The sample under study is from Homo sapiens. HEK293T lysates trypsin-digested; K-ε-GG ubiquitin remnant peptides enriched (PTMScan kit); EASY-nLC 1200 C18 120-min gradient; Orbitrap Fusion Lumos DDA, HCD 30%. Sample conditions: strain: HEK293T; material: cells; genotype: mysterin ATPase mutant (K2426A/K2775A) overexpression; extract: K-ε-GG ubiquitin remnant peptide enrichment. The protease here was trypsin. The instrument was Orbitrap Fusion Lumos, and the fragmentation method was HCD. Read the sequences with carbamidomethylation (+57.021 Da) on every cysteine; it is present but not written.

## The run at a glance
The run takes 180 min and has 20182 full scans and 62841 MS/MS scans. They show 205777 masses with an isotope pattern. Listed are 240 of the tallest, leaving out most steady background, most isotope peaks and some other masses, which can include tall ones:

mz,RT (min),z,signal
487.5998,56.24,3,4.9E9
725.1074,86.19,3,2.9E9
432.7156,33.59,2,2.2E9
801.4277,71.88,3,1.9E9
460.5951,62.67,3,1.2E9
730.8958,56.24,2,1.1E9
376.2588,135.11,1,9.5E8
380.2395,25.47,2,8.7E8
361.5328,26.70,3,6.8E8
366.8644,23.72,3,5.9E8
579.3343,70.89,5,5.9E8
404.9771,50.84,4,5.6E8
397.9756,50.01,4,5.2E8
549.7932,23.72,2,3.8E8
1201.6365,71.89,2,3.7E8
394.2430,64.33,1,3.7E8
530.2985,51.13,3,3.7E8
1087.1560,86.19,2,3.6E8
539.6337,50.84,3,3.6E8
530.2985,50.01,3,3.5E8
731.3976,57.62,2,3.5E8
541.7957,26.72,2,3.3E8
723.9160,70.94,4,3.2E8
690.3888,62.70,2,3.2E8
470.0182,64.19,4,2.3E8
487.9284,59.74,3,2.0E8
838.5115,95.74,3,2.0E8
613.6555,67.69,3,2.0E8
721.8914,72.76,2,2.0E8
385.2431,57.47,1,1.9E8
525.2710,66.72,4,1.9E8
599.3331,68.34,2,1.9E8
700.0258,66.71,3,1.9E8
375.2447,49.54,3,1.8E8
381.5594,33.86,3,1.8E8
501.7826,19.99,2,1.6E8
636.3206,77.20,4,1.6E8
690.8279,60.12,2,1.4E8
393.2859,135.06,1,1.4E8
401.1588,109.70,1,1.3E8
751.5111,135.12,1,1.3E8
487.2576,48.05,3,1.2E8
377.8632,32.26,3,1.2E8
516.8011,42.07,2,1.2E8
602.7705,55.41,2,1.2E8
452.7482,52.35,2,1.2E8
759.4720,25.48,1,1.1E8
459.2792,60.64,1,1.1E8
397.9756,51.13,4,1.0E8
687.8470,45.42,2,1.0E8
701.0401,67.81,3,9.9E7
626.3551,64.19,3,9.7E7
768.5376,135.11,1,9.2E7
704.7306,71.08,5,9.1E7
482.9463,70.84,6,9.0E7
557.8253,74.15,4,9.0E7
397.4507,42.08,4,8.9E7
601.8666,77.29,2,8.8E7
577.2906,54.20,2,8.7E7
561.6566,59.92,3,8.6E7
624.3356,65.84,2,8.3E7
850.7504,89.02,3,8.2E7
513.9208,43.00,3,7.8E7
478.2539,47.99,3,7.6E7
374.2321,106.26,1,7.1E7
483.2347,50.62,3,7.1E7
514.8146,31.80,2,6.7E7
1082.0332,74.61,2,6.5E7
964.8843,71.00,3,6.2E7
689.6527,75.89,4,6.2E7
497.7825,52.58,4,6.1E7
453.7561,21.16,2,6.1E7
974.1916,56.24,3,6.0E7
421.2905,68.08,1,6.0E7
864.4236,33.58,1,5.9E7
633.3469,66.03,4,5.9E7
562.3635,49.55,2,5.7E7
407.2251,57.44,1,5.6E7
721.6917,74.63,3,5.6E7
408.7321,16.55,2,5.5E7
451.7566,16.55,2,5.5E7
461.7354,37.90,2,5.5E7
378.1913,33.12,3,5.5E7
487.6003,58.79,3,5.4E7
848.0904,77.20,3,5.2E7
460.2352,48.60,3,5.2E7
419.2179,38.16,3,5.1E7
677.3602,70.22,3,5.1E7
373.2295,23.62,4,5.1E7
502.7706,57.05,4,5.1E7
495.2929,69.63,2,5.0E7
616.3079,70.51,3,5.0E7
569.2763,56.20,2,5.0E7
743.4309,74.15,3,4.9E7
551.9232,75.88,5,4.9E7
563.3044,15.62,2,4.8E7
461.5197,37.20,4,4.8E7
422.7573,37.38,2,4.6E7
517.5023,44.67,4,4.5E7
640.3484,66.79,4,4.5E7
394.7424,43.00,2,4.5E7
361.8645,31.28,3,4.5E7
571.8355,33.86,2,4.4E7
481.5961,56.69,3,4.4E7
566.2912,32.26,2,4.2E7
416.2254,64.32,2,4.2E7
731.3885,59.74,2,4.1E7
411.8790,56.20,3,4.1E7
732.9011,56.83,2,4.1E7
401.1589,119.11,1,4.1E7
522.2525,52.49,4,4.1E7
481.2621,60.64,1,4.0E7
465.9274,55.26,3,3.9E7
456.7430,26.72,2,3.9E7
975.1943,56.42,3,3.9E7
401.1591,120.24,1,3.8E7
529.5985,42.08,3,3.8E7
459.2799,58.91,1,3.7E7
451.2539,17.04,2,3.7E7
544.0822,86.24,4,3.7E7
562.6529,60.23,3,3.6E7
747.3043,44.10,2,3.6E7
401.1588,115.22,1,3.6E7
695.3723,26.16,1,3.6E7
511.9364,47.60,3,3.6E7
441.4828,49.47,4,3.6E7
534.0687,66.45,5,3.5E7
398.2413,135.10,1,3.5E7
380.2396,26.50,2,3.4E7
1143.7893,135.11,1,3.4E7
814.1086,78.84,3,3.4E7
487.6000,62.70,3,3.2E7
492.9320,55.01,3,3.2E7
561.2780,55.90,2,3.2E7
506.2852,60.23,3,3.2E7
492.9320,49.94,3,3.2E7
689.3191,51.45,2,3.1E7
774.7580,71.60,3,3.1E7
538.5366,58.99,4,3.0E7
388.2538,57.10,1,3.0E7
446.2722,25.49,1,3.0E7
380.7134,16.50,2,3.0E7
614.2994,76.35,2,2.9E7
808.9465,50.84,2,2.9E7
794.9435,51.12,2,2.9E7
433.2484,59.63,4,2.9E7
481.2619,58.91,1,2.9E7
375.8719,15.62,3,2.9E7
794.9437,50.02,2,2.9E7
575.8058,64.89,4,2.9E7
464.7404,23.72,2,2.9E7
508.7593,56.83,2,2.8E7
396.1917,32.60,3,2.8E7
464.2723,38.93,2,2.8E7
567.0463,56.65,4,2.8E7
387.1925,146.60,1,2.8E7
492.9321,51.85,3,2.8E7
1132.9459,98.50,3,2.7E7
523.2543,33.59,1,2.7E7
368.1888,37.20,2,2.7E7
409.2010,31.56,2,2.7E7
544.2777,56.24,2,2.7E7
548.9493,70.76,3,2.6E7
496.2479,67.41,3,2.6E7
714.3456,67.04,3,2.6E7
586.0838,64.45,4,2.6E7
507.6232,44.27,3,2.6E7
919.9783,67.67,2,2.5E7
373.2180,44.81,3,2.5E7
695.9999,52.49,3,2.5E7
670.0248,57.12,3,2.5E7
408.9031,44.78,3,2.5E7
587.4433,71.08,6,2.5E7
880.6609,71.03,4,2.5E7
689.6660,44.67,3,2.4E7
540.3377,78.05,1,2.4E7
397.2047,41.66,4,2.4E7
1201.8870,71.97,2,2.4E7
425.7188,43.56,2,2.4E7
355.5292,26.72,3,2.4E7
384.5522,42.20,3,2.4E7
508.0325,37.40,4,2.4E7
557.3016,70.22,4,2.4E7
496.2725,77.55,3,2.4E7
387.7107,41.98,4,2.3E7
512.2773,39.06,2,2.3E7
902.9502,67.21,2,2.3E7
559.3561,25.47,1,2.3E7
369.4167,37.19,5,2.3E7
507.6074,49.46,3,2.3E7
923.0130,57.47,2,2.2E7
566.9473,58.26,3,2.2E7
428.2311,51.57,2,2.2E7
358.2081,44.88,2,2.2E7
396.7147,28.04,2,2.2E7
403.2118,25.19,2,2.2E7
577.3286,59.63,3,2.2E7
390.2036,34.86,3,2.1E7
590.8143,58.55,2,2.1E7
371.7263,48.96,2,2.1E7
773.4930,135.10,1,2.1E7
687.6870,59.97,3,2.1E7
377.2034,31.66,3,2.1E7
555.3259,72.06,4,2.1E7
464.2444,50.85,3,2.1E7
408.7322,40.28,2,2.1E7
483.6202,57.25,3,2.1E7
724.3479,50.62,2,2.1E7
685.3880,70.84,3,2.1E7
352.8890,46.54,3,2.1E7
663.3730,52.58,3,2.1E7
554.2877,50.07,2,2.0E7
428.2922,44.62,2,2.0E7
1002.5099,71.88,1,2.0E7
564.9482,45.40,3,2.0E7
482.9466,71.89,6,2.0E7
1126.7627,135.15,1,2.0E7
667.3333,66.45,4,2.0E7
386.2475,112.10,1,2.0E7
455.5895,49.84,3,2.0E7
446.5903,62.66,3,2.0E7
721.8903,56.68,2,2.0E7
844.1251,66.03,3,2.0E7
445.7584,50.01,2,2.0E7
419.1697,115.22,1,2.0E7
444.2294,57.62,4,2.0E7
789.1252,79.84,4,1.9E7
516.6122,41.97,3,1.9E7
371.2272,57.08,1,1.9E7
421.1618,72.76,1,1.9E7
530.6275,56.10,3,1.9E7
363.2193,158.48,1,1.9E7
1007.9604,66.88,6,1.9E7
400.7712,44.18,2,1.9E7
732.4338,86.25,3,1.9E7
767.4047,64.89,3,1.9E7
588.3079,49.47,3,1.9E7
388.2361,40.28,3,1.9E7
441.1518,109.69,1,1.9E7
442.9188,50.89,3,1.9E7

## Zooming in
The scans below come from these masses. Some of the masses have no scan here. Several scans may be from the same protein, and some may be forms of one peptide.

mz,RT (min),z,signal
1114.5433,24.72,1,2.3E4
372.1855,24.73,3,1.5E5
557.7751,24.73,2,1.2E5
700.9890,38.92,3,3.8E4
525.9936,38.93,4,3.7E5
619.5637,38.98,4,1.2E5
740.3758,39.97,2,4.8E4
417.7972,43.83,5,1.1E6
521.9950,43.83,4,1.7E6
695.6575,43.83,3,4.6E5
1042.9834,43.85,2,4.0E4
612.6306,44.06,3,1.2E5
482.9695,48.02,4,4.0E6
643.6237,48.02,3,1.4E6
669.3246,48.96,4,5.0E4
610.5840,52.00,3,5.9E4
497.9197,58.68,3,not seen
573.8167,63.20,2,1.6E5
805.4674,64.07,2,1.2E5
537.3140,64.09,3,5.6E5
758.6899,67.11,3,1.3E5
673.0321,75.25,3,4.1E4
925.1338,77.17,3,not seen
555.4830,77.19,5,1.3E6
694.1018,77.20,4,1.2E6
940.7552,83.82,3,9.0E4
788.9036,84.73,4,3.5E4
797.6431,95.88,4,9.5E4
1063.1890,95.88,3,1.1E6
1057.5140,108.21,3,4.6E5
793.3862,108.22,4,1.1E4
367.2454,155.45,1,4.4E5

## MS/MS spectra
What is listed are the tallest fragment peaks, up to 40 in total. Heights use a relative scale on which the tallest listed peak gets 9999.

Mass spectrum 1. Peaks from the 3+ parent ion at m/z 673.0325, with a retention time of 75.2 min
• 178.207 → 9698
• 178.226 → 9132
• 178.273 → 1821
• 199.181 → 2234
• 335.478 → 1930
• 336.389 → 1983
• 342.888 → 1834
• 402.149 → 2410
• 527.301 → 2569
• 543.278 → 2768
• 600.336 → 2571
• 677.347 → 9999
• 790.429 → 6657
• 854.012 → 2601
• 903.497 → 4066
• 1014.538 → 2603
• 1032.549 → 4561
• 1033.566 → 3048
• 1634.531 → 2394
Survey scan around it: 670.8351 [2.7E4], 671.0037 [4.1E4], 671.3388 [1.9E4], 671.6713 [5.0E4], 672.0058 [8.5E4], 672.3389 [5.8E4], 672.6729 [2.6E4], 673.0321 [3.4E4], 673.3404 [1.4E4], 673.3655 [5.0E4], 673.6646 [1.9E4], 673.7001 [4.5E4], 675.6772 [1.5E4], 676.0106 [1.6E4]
Interpretation: KDDALSLK[GG]ELITEAQTK
Certainty: 85%
Other contenders: anything else (confidence 15%)
Interpreted peaks:
* 677.347 = y_6
* 790.429 = y_7
* 1032.549 = y_9
* 903.497 = y_8
* 543.278 = b_5
* 1014.538 = y_9-H2O

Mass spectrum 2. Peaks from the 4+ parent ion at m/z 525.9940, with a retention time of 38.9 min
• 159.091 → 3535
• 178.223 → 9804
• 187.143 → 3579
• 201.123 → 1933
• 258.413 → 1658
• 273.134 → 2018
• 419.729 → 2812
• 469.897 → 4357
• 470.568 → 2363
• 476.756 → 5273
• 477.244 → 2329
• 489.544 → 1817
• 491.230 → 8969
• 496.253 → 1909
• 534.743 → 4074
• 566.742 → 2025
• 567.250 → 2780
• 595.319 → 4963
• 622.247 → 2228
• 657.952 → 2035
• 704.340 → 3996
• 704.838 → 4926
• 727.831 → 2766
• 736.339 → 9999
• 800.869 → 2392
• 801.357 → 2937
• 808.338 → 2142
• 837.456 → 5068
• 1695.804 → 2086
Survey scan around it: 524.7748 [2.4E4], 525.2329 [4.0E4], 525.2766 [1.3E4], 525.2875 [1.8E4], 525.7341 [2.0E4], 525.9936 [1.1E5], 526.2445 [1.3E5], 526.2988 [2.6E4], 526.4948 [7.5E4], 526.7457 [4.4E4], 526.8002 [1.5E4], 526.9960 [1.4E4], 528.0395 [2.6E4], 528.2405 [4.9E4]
Interpretation: LSNWEPK[GG]DDAM[Oxidation]SEHRR
Certainty: 90%
Interpreted peaks:
* 736.339 = y_11(2+)
* 491.230 = y_11(3+)
* 704.838 = y_11-CH4SO(2+) 13C
* 534.743 = y_9-CH4SO(2+)
* 704.340 = y_11-CH4SO(2+)
* 159.091 = immonium W
* 727.831 = y_11-NH3(2+)
* 800.869 = y_12(2+)
* 808.338 = b_13-H2O(2+)
* 566.742 = y_9(2+)
* 201.123 = b_2

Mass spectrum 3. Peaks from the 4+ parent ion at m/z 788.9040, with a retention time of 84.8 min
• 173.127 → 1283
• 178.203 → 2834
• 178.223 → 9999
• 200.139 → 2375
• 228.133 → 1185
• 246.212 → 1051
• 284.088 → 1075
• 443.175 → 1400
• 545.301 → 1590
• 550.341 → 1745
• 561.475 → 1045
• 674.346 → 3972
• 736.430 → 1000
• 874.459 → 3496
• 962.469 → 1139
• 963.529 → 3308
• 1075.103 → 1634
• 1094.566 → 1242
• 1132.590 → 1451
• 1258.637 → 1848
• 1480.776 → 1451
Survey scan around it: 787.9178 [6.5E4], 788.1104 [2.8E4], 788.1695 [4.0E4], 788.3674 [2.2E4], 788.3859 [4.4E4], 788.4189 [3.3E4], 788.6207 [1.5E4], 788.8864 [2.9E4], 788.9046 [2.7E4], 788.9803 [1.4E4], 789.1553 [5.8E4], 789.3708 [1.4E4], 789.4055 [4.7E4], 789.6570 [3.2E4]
Interpretation: NLFVDKNMK[GG]YIPTEDVSGLSLEEQLR
Certainty: 50%
Other contenders: NLFVDK[GG]NMKYIPTEDVSGLSLEEQLR (confidence 5%); anything else (confidence 45%)
The peaks do not settle the modification site.
Interpreted peaks (best match):
* 674.346 = y_5
* 874.459 = y_7
* 200.139 = a_2
* 545.301 = y_4
* 1480.776 = b_11
* 443.175 = internal PTED
* 228.133 = b_2
* 962.469 = b_8

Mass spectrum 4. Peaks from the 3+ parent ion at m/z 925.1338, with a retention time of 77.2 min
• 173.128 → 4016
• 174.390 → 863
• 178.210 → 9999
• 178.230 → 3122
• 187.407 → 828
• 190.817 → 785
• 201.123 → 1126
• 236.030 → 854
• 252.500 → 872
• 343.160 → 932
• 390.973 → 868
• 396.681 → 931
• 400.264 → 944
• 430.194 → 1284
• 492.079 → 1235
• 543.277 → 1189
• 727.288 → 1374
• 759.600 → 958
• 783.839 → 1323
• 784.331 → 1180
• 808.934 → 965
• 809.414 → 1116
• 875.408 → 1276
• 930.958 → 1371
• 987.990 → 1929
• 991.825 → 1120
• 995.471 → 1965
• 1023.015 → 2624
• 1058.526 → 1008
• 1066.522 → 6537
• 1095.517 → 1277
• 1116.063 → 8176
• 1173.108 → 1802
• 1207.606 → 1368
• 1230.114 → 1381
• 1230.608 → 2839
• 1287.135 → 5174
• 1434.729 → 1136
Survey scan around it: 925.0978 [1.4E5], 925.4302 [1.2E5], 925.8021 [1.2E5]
Interpretation: TVNDIVSALLNAEDEKREEEK[GG]EK
Certainty: 50%
Other contenders: TVNDIVSALLNAEDEK[GG]REEEKEK (confidence 35%); anything else (confidence 15%)
The peaks do not settle the modification site.
Interpreted peaks (best match):
* 1116.063 = y_18(2+)
* 1066.522 = y_17(2+)
* 1287.135 = y_21(2+)
* 173.128 = a_2
* 1230.608 = y_20(2+) 13C
* 1023.015 = y_16(2+)
* 1230.114 = y_20(2+)
* 930.958 = y_14(2+)
* 430.194 = b_4
* 543.277 = b_5
* 201.123 = b_2
* 343.160 = internal NDI

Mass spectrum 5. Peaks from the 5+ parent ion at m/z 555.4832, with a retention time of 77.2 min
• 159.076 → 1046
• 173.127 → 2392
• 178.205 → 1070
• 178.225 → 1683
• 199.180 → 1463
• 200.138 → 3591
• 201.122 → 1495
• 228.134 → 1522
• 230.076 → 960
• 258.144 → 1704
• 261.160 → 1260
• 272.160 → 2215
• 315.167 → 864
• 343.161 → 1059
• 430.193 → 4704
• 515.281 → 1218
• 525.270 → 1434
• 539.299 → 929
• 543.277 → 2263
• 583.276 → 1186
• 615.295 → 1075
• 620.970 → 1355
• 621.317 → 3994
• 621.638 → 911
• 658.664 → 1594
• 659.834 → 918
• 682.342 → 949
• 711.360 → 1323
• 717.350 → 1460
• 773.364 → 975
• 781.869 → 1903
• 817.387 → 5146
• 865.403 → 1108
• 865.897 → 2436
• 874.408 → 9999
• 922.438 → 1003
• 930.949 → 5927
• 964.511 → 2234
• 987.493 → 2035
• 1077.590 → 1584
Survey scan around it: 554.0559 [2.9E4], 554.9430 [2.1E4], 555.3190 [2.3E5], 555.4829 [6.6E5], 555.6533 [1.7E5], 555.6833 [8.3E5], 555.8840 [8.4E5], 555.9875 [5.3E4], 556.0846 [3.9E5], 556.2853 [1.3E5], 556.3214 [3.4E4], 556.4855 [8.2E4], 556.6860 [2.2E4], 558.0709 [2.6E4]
Interpretation: TVNDIVSALLNAEDEK[GG]REEEKEK
Certainty: 90%
Other contenders: TVNDIVSALLNAEDEKREEEK[GG]EK (confidence 10%)
The peaks do not settle the modification site.
Interpreted peaks (best match):
* 874.408 = y_13(2+)
* 930.949 = y_14(2+)
* 817.387 = y_12(2+)
* 430.193 = b_4
* 200.138 = internal LN-CO
* 865.897 = y_13-NH3(2+)
* 173.127 = a_2
* 543.277 = b_5
* 272.160 = internal SAL
* 987.493 = y_15(2+)
* 781.869 = y_11(2+)
* 258.144 = y_2-H2O
* 658.664 = y_15(3+)
* 228.134 = internal LN
* 201.122 = b_2
* 717.350 = y_10(2+)
* 525.270 = b_5-H2O
* 620.970 = y_14(3+)
* 711.360 = y_17(3+)
* 515.281 = y_4-H2O
* 583.276 = y_13(3+)
* 865.403 = y_13-H2O(2+)
* 343.161 = internal NDI
* 159.076 = internal SA
* 922.438 = y_14-NH3(2+)
* 773.364 = y_6-H2O
* 230.076 = internal ND
* 682.342 = y_16(3+)
* 659.834 = y_9(2+)
* 315.167 = b_3

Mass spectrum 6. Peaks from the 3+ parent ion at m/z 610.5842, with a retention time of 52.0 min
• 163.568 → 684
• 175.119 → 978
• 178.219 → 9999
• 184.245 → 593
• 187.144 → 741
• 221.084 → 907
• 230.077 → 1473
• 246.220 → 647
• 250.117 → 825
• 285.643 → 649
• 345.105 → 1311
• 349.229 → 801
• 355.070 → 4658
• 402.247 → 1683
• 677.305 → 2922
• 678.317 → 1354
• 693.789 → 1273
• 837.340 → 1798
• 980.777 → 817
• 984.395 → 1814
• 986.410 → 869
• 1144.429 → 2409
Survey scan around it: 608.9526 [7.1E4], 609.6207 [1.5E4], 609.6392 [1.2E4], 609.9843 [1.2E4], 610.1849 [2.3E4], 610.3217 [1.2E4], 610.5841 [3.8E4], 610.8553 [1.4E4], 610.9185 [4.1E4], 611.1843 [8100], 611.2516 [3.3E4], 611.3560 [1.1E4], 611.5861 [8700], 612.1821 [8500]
Interpretation: NDDVK[GG]CFCCDGGLR
Certainty: 99%
Interpreted peaks:
* 677.305 = y_6
* 1144.429 = y_9
* 984.395 = y_8
* 837.340 = y_7
* 402.247 = y_4
* 230.077 = b_2
* 345.105 = b_3
* 693.789 = y_10(2+)
* 175.119 = y_1

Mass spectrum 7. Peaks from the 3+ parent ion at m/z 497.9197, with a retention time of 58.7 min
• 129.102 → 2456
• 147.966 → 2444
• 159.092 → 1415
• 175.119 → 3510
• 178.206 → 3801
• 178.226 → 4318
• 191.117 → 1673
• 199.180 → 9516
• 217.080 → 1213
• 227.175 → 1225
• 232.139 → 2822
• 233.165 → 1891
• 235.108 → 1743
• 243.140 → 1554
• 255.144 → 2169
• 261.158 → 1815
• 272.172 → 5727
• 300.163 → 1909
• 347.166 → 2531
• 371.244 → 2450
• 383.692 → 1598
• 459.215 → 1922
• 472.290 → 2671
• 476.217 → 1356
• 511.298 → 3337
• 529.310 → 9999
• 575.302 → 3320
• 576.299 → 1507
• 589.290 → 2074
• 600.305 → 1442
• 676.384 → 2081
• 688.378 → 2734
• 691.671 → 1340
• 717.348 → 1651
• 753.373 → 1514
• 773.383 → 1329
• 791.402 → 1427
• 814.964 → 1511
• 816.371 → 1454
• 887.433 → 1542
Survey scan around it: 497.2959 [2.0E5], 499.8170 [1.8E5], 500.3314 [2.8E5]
Interpretation: DTK[GG]IEDFGTVPR
Certainty: 99%
Interpreted peaks:
* 529.310 = y_5
* 272.172 = y_2
* 175.119 = y_1
* 511.298 = y_5-H2O
* 472.290 = y_4
* 371.244 = y_3
* 255.144 = y_2-NH3
* 676.384 = y_6
* 459.215 = b_3
* 816.371 = b_6
* 791.402 = y_7
* 773.383 = y_7-H2O
* 217.080 = b_2

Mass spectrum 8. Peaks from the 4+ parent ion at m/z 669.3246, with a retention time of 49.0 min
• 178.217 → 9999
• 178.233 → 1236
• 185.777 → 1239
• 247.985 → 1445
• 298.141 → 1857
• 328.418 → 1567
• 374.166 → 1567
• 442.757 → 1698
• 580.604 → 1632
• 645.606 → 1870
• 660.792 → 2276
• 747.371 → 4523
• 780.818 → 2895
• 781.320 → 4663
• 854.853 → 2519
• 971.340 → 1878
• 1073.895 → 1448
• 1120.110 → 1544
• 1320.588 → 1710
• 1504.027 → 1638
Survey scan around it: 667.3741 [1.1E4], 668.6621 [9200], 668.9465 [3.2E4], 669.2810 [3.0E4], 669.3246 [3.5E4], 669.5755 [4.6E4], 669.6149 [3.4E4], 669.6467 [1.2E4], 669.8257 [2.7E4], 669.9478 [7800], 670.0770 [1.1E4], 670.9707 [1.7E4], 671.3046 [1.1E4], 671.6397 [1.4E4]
Interpretation: SSHAVCNAQHDLPLSNPVQK[GG]DSR
Certainty: 60%
Other contenders: anything else (confidence 40%)
Interpreted peaks:
* 747.371 = y_5
* 660.792 = b_12(2+)
* 1320.588 = b_12

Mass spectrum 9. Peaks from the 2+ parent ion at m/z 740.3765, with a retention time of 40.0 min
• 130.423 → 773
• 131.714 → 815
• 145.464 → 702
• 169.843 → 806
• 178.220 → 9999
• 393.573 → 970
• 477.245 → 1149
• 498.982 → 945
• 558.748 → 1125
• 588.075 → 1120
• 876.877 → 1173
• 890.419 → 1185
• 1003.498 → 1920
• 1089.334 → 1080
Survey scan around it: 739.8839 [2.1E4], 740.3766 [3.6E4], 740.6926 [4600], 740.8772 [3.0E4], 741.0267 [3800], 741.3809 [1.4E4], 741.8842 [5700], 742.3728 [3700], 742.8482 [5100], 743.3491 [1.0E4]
Interpretation: YAK[GG]LTEAAEQNK
Certainty: 60%
Other contenders: anything else (confidence 40%)
Interpreted peaks:
* 1003.498 = y_9
* 890.419 = y_8
* 477.245 = b_3

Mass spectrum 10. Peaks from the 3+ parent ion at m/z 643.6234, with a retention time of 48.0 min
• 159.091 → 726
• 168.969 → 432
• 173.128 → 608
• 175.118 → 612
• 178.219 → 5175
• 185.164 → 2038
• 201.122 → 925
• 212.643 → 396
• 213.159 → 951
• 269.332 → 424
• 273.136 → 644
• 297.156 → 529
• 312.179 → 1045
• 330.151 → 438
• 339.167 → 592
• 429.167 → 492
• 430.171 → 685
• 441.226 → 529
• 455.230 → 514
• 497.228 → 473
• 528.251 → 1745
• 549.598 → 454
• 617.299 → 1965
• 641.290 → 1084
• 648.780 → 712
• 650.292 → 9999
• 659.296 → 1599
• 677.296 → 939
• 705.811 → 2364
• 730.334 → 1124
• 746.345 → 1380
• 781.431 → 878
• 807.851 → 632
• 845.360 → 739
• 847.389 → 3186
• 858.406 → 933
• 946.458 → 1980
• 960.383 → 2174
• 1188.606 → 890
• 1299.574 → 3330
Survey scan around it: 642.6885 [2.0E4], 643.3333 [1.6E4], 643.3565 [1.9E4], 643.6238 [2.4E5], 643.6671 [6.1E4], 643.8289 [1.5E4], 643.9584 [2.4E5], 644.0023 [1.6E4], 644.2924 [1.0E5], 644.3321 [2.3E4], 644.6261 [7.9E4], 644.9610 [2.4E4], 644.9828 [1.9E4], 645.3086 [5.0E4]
Interpretation: LSNWEPK[GG]DDAMSEHR
Certainty: 99%
Interpreted peaks:
* 650.292 = y_10(2+)
* 1299.574 = y_10
* 705.811 = y_11-H2O(2+)
* 960.383 = y_8
* 528.251 = y_4
* 659.296 = y_5
* 730.334 = y_6
* 641.290 = y_5-H2O
* 312.179 = y_2
* 201.122 = b_2
* 845.360 = y_7
* 159.091 = immonium W
* 430.171 = internal NWE
* 807.851 = y_12(2+)
* 175.118 = y_1
* 173.128 = a_2
* 297.156 = b_3-H2O
* 441.226 = y_3
* 455.230 = internal PK[GG]D
* 330.151 = y_5(2+)

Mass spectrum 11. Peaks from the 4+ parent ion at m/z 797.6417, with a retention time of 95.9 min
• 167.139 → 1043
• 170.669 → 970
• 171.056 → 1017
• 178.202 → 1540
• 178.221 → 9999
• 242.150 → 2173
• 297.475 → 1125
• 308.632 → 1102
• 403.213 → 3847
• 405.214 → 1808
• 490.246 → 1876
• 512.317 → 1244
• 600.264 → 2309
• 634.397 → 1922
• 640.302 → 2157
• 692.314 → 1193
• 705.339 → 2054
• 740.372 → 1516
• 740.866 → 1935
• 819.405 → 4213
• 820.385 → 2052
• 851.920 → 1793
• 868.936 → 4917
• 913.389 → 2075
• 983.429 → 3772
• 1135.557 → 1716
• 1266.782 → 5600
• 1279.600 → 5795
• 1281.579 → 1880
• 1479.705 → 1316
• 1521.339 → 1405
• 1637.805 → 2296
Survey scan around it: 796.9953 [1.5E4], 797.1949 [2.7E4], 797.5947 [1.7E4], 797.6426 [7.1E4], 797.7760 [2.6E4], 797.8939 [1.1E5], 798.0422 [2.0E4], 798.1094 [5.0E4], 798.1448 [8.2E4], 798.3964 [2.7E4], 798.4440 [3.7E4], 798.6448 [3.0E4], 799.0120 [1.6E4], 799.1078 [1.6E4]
Interpretation: QLYPSCSFIQNLVSASLGSTSK[GG]NTSPMR
Certainty: 90%
Interpreted peaks:
* 1279.600 = y_11
* 868.936 = y_16(2+)
* 819.405 = y_15(2+)
* 403.213 = y_3
* 983.429 = b_8
* 1637.805 = b_14
* 242.150 = b_2
* 640.302 = y_11(2+)
* 705.339 = y_6
* 490.246 = y_4
* 405.214 = b_3
* 1135.557 = y_9
* 740.372 = y_13(2+)
* 1479.705 = y_13

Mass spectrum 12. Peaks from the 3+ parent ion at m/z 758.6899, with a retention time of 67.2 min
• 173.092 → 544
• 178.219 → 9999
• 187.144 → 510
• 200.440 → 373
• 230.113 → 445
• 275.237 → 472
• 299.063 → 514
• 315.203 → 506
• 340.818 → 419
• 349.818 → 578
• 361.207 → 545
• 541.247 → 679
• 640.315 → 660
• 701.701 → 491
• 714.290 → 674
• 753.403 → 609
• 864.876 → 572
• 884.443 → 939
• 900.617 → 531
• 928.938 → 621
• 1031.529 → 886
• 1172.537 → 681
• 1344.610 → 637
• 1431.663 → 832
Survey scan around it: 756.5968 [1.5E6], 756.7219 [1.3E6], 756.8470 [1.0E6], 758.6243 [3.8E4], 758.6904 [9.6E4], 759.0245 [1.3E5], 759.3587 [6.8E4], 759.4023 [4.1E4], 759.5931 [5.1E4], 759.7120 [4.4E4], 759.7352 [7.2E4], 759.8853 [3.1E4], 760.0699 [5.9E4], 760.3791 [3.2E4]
Interpretation: TAGLEEK[GG]STACQMLVCYAK
Certainty: 99%
Interpreted peaks:
* 884.443 = y_7
* 1431.663 = y_12
* 1172.537 = y_9
* 541.247 = y_4
* 640.315 = y_5
* 1344.610 = y_11
* 753.403 = y_6
* 173.092 = b_2
* 230.113 = b_3

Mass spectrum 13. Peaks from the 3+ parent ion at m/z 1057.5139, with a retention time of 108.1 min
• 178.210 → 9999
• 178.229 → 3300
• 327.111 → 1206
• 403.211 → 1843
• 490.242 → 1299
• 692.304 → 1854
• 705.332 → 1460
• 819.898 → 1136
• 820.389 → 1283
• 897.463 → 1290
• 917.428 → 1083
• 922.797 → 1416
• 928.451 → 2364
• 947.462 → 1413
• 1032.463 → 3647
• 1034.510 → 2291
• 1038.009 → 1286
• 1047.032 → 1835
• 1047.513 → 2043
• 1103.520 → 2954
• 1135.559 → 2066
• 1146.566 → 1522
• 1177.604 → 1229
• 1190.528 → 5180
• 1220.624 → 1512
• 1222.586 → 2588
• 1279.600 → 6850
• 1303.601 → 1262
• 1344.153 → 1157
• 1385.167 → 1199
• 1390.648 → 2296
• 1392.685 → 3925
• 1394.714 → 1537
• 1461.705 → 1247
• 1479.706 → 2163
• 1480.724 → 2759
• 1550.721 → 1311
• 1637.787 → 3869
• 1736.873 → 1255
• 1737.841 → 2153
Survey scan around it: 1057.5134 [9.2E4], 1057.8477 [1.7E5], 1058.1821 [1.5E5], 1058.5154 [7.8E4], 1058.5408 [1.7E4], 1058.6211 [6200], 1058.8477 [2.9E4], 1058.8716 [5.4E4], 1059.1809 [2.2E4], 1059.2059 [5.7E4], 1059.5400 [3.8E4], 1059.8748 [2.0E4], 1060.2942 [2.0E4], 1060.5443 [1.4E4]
Relative to scan 11, the neutral mass is about 17.02 Da lighter. Shared peaks include that scan's y_3, y_4, y_6, y_9, y_11 and y_13.
Interpretation: [Gln->pyro-Glu]-QLYPSCSFIQNLVSASLGSTSK[GG]NTSPMR
Certainty: 90%
Interpreted peaks:
* 1279.600 = y_11
* 1190.528 = b_10-NH3
* 1392.685 = y_12
* 1637.787 = y_15
* 1222.586 = y_10
* 928.451 = y_25(3+)
* 1034.510 = y_8
* 1479.706 = y_13
* 1135.559 = y_9
* 692.304 = internal PSCSFI
* 403.211 = y_3
* 705.332 = y_6
* 947.462 = y_7
* 490.242 = y_4
* 1038.009 = y_19-NH3(2+)
* 1736.873 = y_16
* 1461.705 = y_13-H2O

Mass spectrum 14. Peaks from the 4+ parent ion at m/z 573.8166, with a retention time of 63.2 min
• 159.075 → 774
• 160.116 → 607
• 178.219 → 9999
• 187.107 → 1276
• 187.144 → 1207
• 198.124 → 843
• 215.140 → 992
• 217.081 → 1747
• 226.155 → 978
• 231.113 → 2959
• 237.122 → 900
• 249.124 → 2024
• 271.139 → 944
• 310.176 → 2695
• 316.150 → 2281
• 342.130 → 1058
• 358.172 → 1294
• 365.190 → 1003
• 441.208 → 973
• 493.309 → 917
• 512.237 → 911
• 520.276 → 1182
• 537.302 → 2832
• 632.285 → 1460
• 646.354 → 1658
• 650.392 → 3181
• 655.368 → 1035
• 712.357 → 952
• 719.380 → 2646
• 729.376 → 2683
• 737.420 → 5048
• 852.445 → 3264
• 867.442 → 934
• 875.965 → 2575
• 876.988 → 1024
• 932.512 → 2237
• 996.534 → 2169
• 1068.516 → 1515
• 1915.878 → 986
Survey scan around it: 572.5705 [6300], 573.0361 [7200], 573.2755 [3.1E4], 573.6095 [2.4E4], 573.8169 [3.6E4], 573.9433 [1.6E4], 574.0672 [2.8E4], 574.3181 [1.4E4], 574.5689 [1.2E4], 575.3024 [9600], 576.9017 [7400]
Interpretation: ITDVLAK[GG]SEPKPGLPEDLQK
Certainty: 85%
Other contenders: anything else (confidence 15%)
Interpreted peaks:
* 729.376 = y_6
* 719.380 = y_13(2+)
* 875.965 = y_15(2+)
* 316.150 = internal TDV
* 932.512 = y_16(2+)
* 996.534 = y_9
* 187.144 = a_2
* 342.130 = internal PED
* 365.190 = y_6(2+)
* 215.140 = b_2
* 712.357 = y_6-NH3
* 493.309 = internal PKPGL

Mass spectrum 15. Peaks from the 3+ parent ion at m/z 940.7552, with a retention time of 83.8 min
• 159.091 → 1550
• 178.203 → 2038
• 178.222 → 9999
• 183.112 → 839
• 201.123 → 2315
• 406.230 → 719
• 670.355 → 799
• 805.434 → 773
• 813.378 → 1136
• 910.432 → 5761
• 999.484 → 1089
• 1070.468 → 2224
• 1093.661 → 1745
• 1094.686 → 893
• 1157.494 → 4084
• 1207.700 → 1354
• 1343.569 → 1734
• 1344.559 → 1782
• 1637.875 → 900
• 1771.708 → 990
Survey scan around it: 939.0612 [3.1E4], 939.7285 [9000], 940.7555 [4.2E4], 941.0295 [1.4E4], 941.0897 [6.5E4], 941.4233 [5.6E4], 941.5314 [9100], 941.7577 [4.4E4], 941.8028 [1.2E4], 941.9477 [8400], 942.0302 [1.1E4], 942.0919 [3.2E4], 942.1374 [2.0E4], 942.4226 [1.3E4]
Interpretation: EVSYGEGK[GG]ALAEEWSCPFMETSAK
Certainty: 90%
Interpreted peaks:
* 910.432 = y_8
* 1157.494 = y_10
* 201.123 = a_2
* 1070.468 = y_9
* 1343.569 = y_11
* 159.091 = immonium W
* 813.378 = y_7
* 406.230 = y_4

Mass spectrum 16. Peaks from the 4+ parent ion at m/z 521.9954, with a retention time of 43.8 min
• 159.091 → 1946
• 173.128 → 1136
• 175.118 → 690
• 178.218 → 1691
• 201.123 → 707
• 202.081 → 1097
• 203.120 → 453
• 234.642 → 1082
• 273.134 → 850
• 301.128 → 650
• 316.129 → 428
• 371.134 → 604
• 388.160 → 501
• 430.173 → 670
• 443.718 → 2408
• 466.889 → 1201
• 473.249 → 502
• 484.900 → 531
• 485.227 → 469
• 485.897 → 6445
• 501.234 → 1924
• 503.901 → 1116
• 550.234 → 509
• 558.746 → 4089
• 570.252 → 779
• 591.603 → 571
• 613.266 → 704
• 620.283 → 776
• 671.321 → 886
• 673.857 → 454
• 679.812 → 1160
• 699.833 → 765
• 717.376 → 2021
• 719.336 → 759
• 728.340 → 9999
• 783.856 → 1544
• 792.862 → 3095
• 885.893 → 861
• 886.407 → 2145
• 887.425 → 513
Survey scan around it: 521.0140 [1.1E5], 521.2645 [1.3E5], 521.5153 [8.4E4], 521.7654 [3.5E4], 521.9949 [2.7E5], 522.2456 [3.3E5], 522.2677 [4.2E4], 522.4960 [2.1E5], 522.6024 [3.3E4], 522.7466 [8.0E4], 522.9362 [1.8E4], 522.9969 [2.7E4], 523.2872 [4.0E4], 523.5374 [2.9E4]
Against scan 2, this peptide measures about 15.99 Da lighter. The peaks in common include that scan's b_2. Moved by the same mass, divided by the ion's charge: scan 2's y_9(2+) to 558.746, y_11(2+) to 728.340, y_11(3+) to 485.897, y_12(2+) to 792.862.
Interpretation: LSNWEPK[GG]DDAMSEHRR
Certainty: 99%
Interpreted peaks:
* 728.340 = y_11(2+)
* 485.897 = y_11(3+)
* 558.746 = y_9(2+)
* 792.862 = y_12(2+)
* 443.718 = y_7(2+)
* 159.091 = immonium W
* 501.234 = y_8(2+)
* 783.856 = y_12-H2O(2+)
* 679.812 = y_10(2+)
* 173.128 = a_2
* 202.081 = internal SN
* 234.642 = y_3(2+)
* 885.893 = y_13(2+)
* 273.134 = internal NW-CO
* 570.252 = internal PK[GG]DD
* 719.336 = y_11-H2O(2+)
* 201.123 = b_2
* 613.266 = b_5-NH3
* 175.118 = y_1
* 430.173 = internal NWE
* 301.128 = internal NW
* 550.234 = y_9-NH3(2+)
* 388.160 = internal SNW
* 316.129 = internal WE

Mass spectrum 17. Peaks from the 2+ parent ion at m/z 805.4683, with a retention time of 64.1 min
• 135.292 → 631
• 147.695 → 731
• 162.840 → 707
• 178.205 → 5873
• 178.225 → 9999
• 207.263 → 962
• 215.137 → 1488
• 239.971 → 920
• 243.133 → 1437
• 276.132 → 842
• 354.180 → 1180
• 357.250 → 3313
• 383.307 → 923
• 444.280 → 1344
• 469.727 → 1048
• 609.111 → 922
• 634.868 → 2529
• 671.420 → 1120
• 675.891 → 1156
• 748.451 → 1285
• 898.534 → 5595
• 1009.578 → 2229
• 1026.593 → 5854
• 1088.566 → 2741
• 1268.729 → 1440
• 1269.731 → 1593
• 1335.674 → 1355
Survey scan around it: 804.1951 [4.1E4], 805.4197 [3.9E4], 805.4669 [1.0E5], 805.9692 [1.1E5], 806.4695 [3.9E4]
Interpretation: ELVK[GG]QGGLNLSPLK
Certainty: 99%
Interpreted peaks:
* 1026.593 = y_10
* 898.534 = y_9
* 357.250 = y_3
* 634.868 = y_11(2+)
* 1269.731 = y_11 13C
* 215.137 = a_2
* 1268.729 = y_11
* 243.133 = b_2
* 444.280 = y_4
* 675.891 = y_12-NH3(2+)

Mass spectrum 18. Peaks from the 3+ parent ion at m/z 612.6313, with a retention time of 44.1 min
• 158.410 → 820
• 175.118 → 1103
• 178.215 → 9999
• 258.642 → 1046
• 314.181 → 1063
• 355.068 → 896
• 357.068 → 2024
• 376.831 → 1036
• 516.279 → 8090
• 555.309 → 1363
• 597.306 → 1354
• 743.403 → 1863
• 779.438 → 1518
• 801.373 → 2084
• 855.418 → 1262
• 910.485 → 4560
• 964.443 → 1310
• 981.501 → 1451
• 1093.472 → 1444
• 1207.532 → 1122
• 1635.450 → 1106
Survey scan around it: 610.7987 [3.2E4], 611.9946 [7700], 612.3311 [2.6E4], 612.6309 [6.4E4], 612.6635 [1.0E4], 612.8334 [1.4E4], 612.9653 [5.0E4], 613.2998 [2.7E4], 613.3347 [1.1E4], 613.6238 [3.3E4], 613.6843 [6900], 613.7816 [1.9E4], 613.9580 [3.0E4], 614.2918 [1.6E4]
Interpretation: K[GG]QAEETYENIPGQSK
Certainty: 90%
Interpreted peaks:
* 516.279 = y_5
* 801.373 = b_6
* 743.403 = y_7
* 1093.472 = b_8
* 964.443 = b_7
* 855.418 = y_8-NH3
* 1207.532 = b_9
* 258.642 = y_5(2+)

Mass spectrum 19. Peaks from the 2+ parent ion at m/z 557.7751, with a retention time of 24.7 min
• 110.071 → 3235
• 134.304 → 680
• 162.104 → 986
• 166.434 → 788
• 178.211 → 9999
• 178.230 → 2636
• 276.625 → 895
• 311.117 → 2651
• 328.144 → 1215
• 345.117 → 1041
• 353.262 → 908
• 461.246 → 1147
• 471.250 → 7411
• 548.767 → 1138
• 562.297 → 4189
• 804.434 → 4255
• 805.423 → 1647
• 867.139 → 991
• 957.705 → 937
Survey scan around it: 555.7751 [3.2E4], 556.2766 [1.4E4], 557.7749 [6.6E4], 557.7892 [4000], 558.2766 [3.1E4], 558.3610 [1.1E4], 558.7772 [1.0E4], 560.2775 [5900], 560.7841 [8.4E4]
Interpretation: [Acetyl]-MHK[GG]TASQR
Certainty: 99%
Interpreted peaks:
* 471.250 = y_7(2+)
* 804.434 = y_6
* 562.297 = y_5
* 110.071 = immonium H
* 311.117 = b_2
* 461.246 = y_4
* 548.767 = parent-H2O(2+)

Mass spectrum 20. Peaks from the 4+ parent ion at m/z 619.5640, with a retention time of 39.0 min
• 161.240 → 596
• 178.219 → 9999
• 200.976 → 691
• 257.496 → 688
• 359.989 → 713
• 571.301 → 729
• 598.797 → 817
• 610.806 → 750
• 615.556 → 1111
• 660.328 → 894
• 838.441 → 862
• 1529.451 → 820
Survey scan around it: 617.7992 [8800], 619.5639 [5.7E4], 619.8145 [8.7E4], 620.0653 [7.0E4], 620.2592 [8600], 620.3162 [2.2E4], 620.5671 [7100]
Interpretation: ETQNLQVPYFVDKNFDKAYR
Certainty: 30%
Other contenders: anything else (confidence 70%)
Interpreted peaks: none made

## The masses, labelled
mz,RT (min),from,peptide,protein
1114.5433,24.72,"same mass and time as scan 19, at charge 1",[Acetyl]-MHK[GG]TASQR,BIRC2
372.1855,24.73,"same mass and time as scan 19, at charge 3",[Acetyl]-MHK[GG]TASQR,BIRC2
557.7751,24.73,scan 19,[Acetyl]-MHK[GG]TASQR,BIRC2
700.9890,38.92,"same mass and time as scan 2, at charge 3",LSNWEPK[GG]DDAM[Oxidation]SEHRR,BIRC2
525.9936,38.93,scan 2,LSNWEPK[GG]DDAM[Oxidation]SEHRR,BIRC2
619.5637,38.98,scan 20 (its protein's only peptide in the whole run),ETQNLQVPYFVDKNFDKAYR (only a guess),"DNAJC18, if the peptide is right (rests on one peptide)"
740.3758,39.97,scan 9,YAK[GG]LTEAAEQNK (uncertain),"NEFM, if the peptide is right"
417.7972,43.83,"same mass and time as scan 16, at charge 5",LSNWEPK[GG]DDAMSEHRR,BIRC2
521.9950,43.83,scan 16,LSNWEPK[GG]DDAMSEHRR,BIRC2
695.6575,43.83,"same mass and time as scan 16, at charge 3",LSNWEPK[GG]DDAMSEHRR,BIRC2
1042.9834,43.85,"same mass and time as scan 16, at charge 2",LSNWEPK[GG]DDAMSEHRR,BIRC2
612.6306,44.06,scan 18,K[GG]QAEETYENIPGQSK,IPO5
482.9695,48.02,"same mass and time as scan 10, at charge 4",LSNWEPK[GG]DDAMSEHR,BIRC2
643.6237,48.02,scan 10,LSNWEPK[GG]DDAMSEHR,BIRC2
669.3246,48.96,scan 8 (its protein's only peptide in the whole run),SSHAVCNAQHDLPLSNPVQK[GG]DSR (uncertain),"GKAP1, if the peptide is right (rests on one peptide)"
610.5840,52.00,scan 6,NDDVK[GG]CFCCDGGLR,BIRC2
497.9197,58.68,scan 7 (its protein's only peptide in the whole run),DTK[GG]IEDFGTVPR,CGRRF1 (rests on one peptide)
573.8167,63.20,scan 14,ITDVLAK[GG]SEPKPGLPEDLQK,CMSS1
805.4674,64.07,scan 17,ELVK[GG]QGGLNLSPLK,CMSS1
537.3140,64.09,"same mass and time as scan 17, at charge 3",ELVK[GG]QGGLNLSPLK,CMSS1
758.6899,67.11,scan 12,TAGLEEK[GG]STACQMLVCYAK,IPO5
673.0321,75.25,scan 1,KDDALSLK[GG]ELITEAQTK,NOM1
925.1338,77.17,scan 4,TVNDIVSALLNAEDEKREEEK[GG]EK (site uncertain),BIRC2
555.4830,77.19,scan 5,TVNDIVSALLNAEDEK[GG]REEEKEK (site uncertain),BIRC2
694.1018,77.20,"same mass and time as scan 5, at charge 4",TVNDIVSALLNAEDEK[GG]REEEKEK (site uncertain),BIRC2
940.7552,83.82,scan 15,EVSYGEGK[GG]ALAEEWSCPFMETSAK,RAP2B
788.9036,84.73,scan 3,NLFVDKNMK[GG]YIPTEDVSGLSLEEQLR (uncertain),"BIRC2, if the peptide is right"
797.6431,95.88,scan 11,QLYPSCSFIQNLVSASLGSTSK[GG]NTSPMR,BIRC2
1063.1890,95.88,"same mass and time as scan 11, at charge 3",QLYPSCSFIQNLVSASLGSTSK[GG]NTSPMR,BIRC2
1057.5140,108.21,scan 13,[Gln->pyro-Glu]-QLYPSCSFIQNLVSASLGSTSK[GG]NTSPMR,BIRC2
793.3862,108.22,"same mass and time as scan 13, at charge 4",[Gln->pyro-Glu]-QLYPSCSFIQNLVSASLGSTSK[GG]NTSPMR,BIRC2
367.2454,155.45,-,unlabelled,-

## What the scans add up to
- Scans 2, 4, 5, 6, 10, 11, 13, 16 and 19: 6 peptides of Baculoviral IAP repeat-containing protein 2 (BIRC2, Q13490). These scans cover residues 1-8, 105-132, 227-242, 301-314 and 426-448 of its 618 residues. Scan 3 may belong here too.
- Scans 12 and 18: 2 peptides of Importin-5 (IPO5, O00410). These scans cover residues 27-41 and 672-690 of its 1097 residues.
- Scans 14 and 17: 2 peptides of Protein CMSS1 (CMSS1, Q9BQ75). These scans cover residues 78-97 and 218-231 of its 279 residues.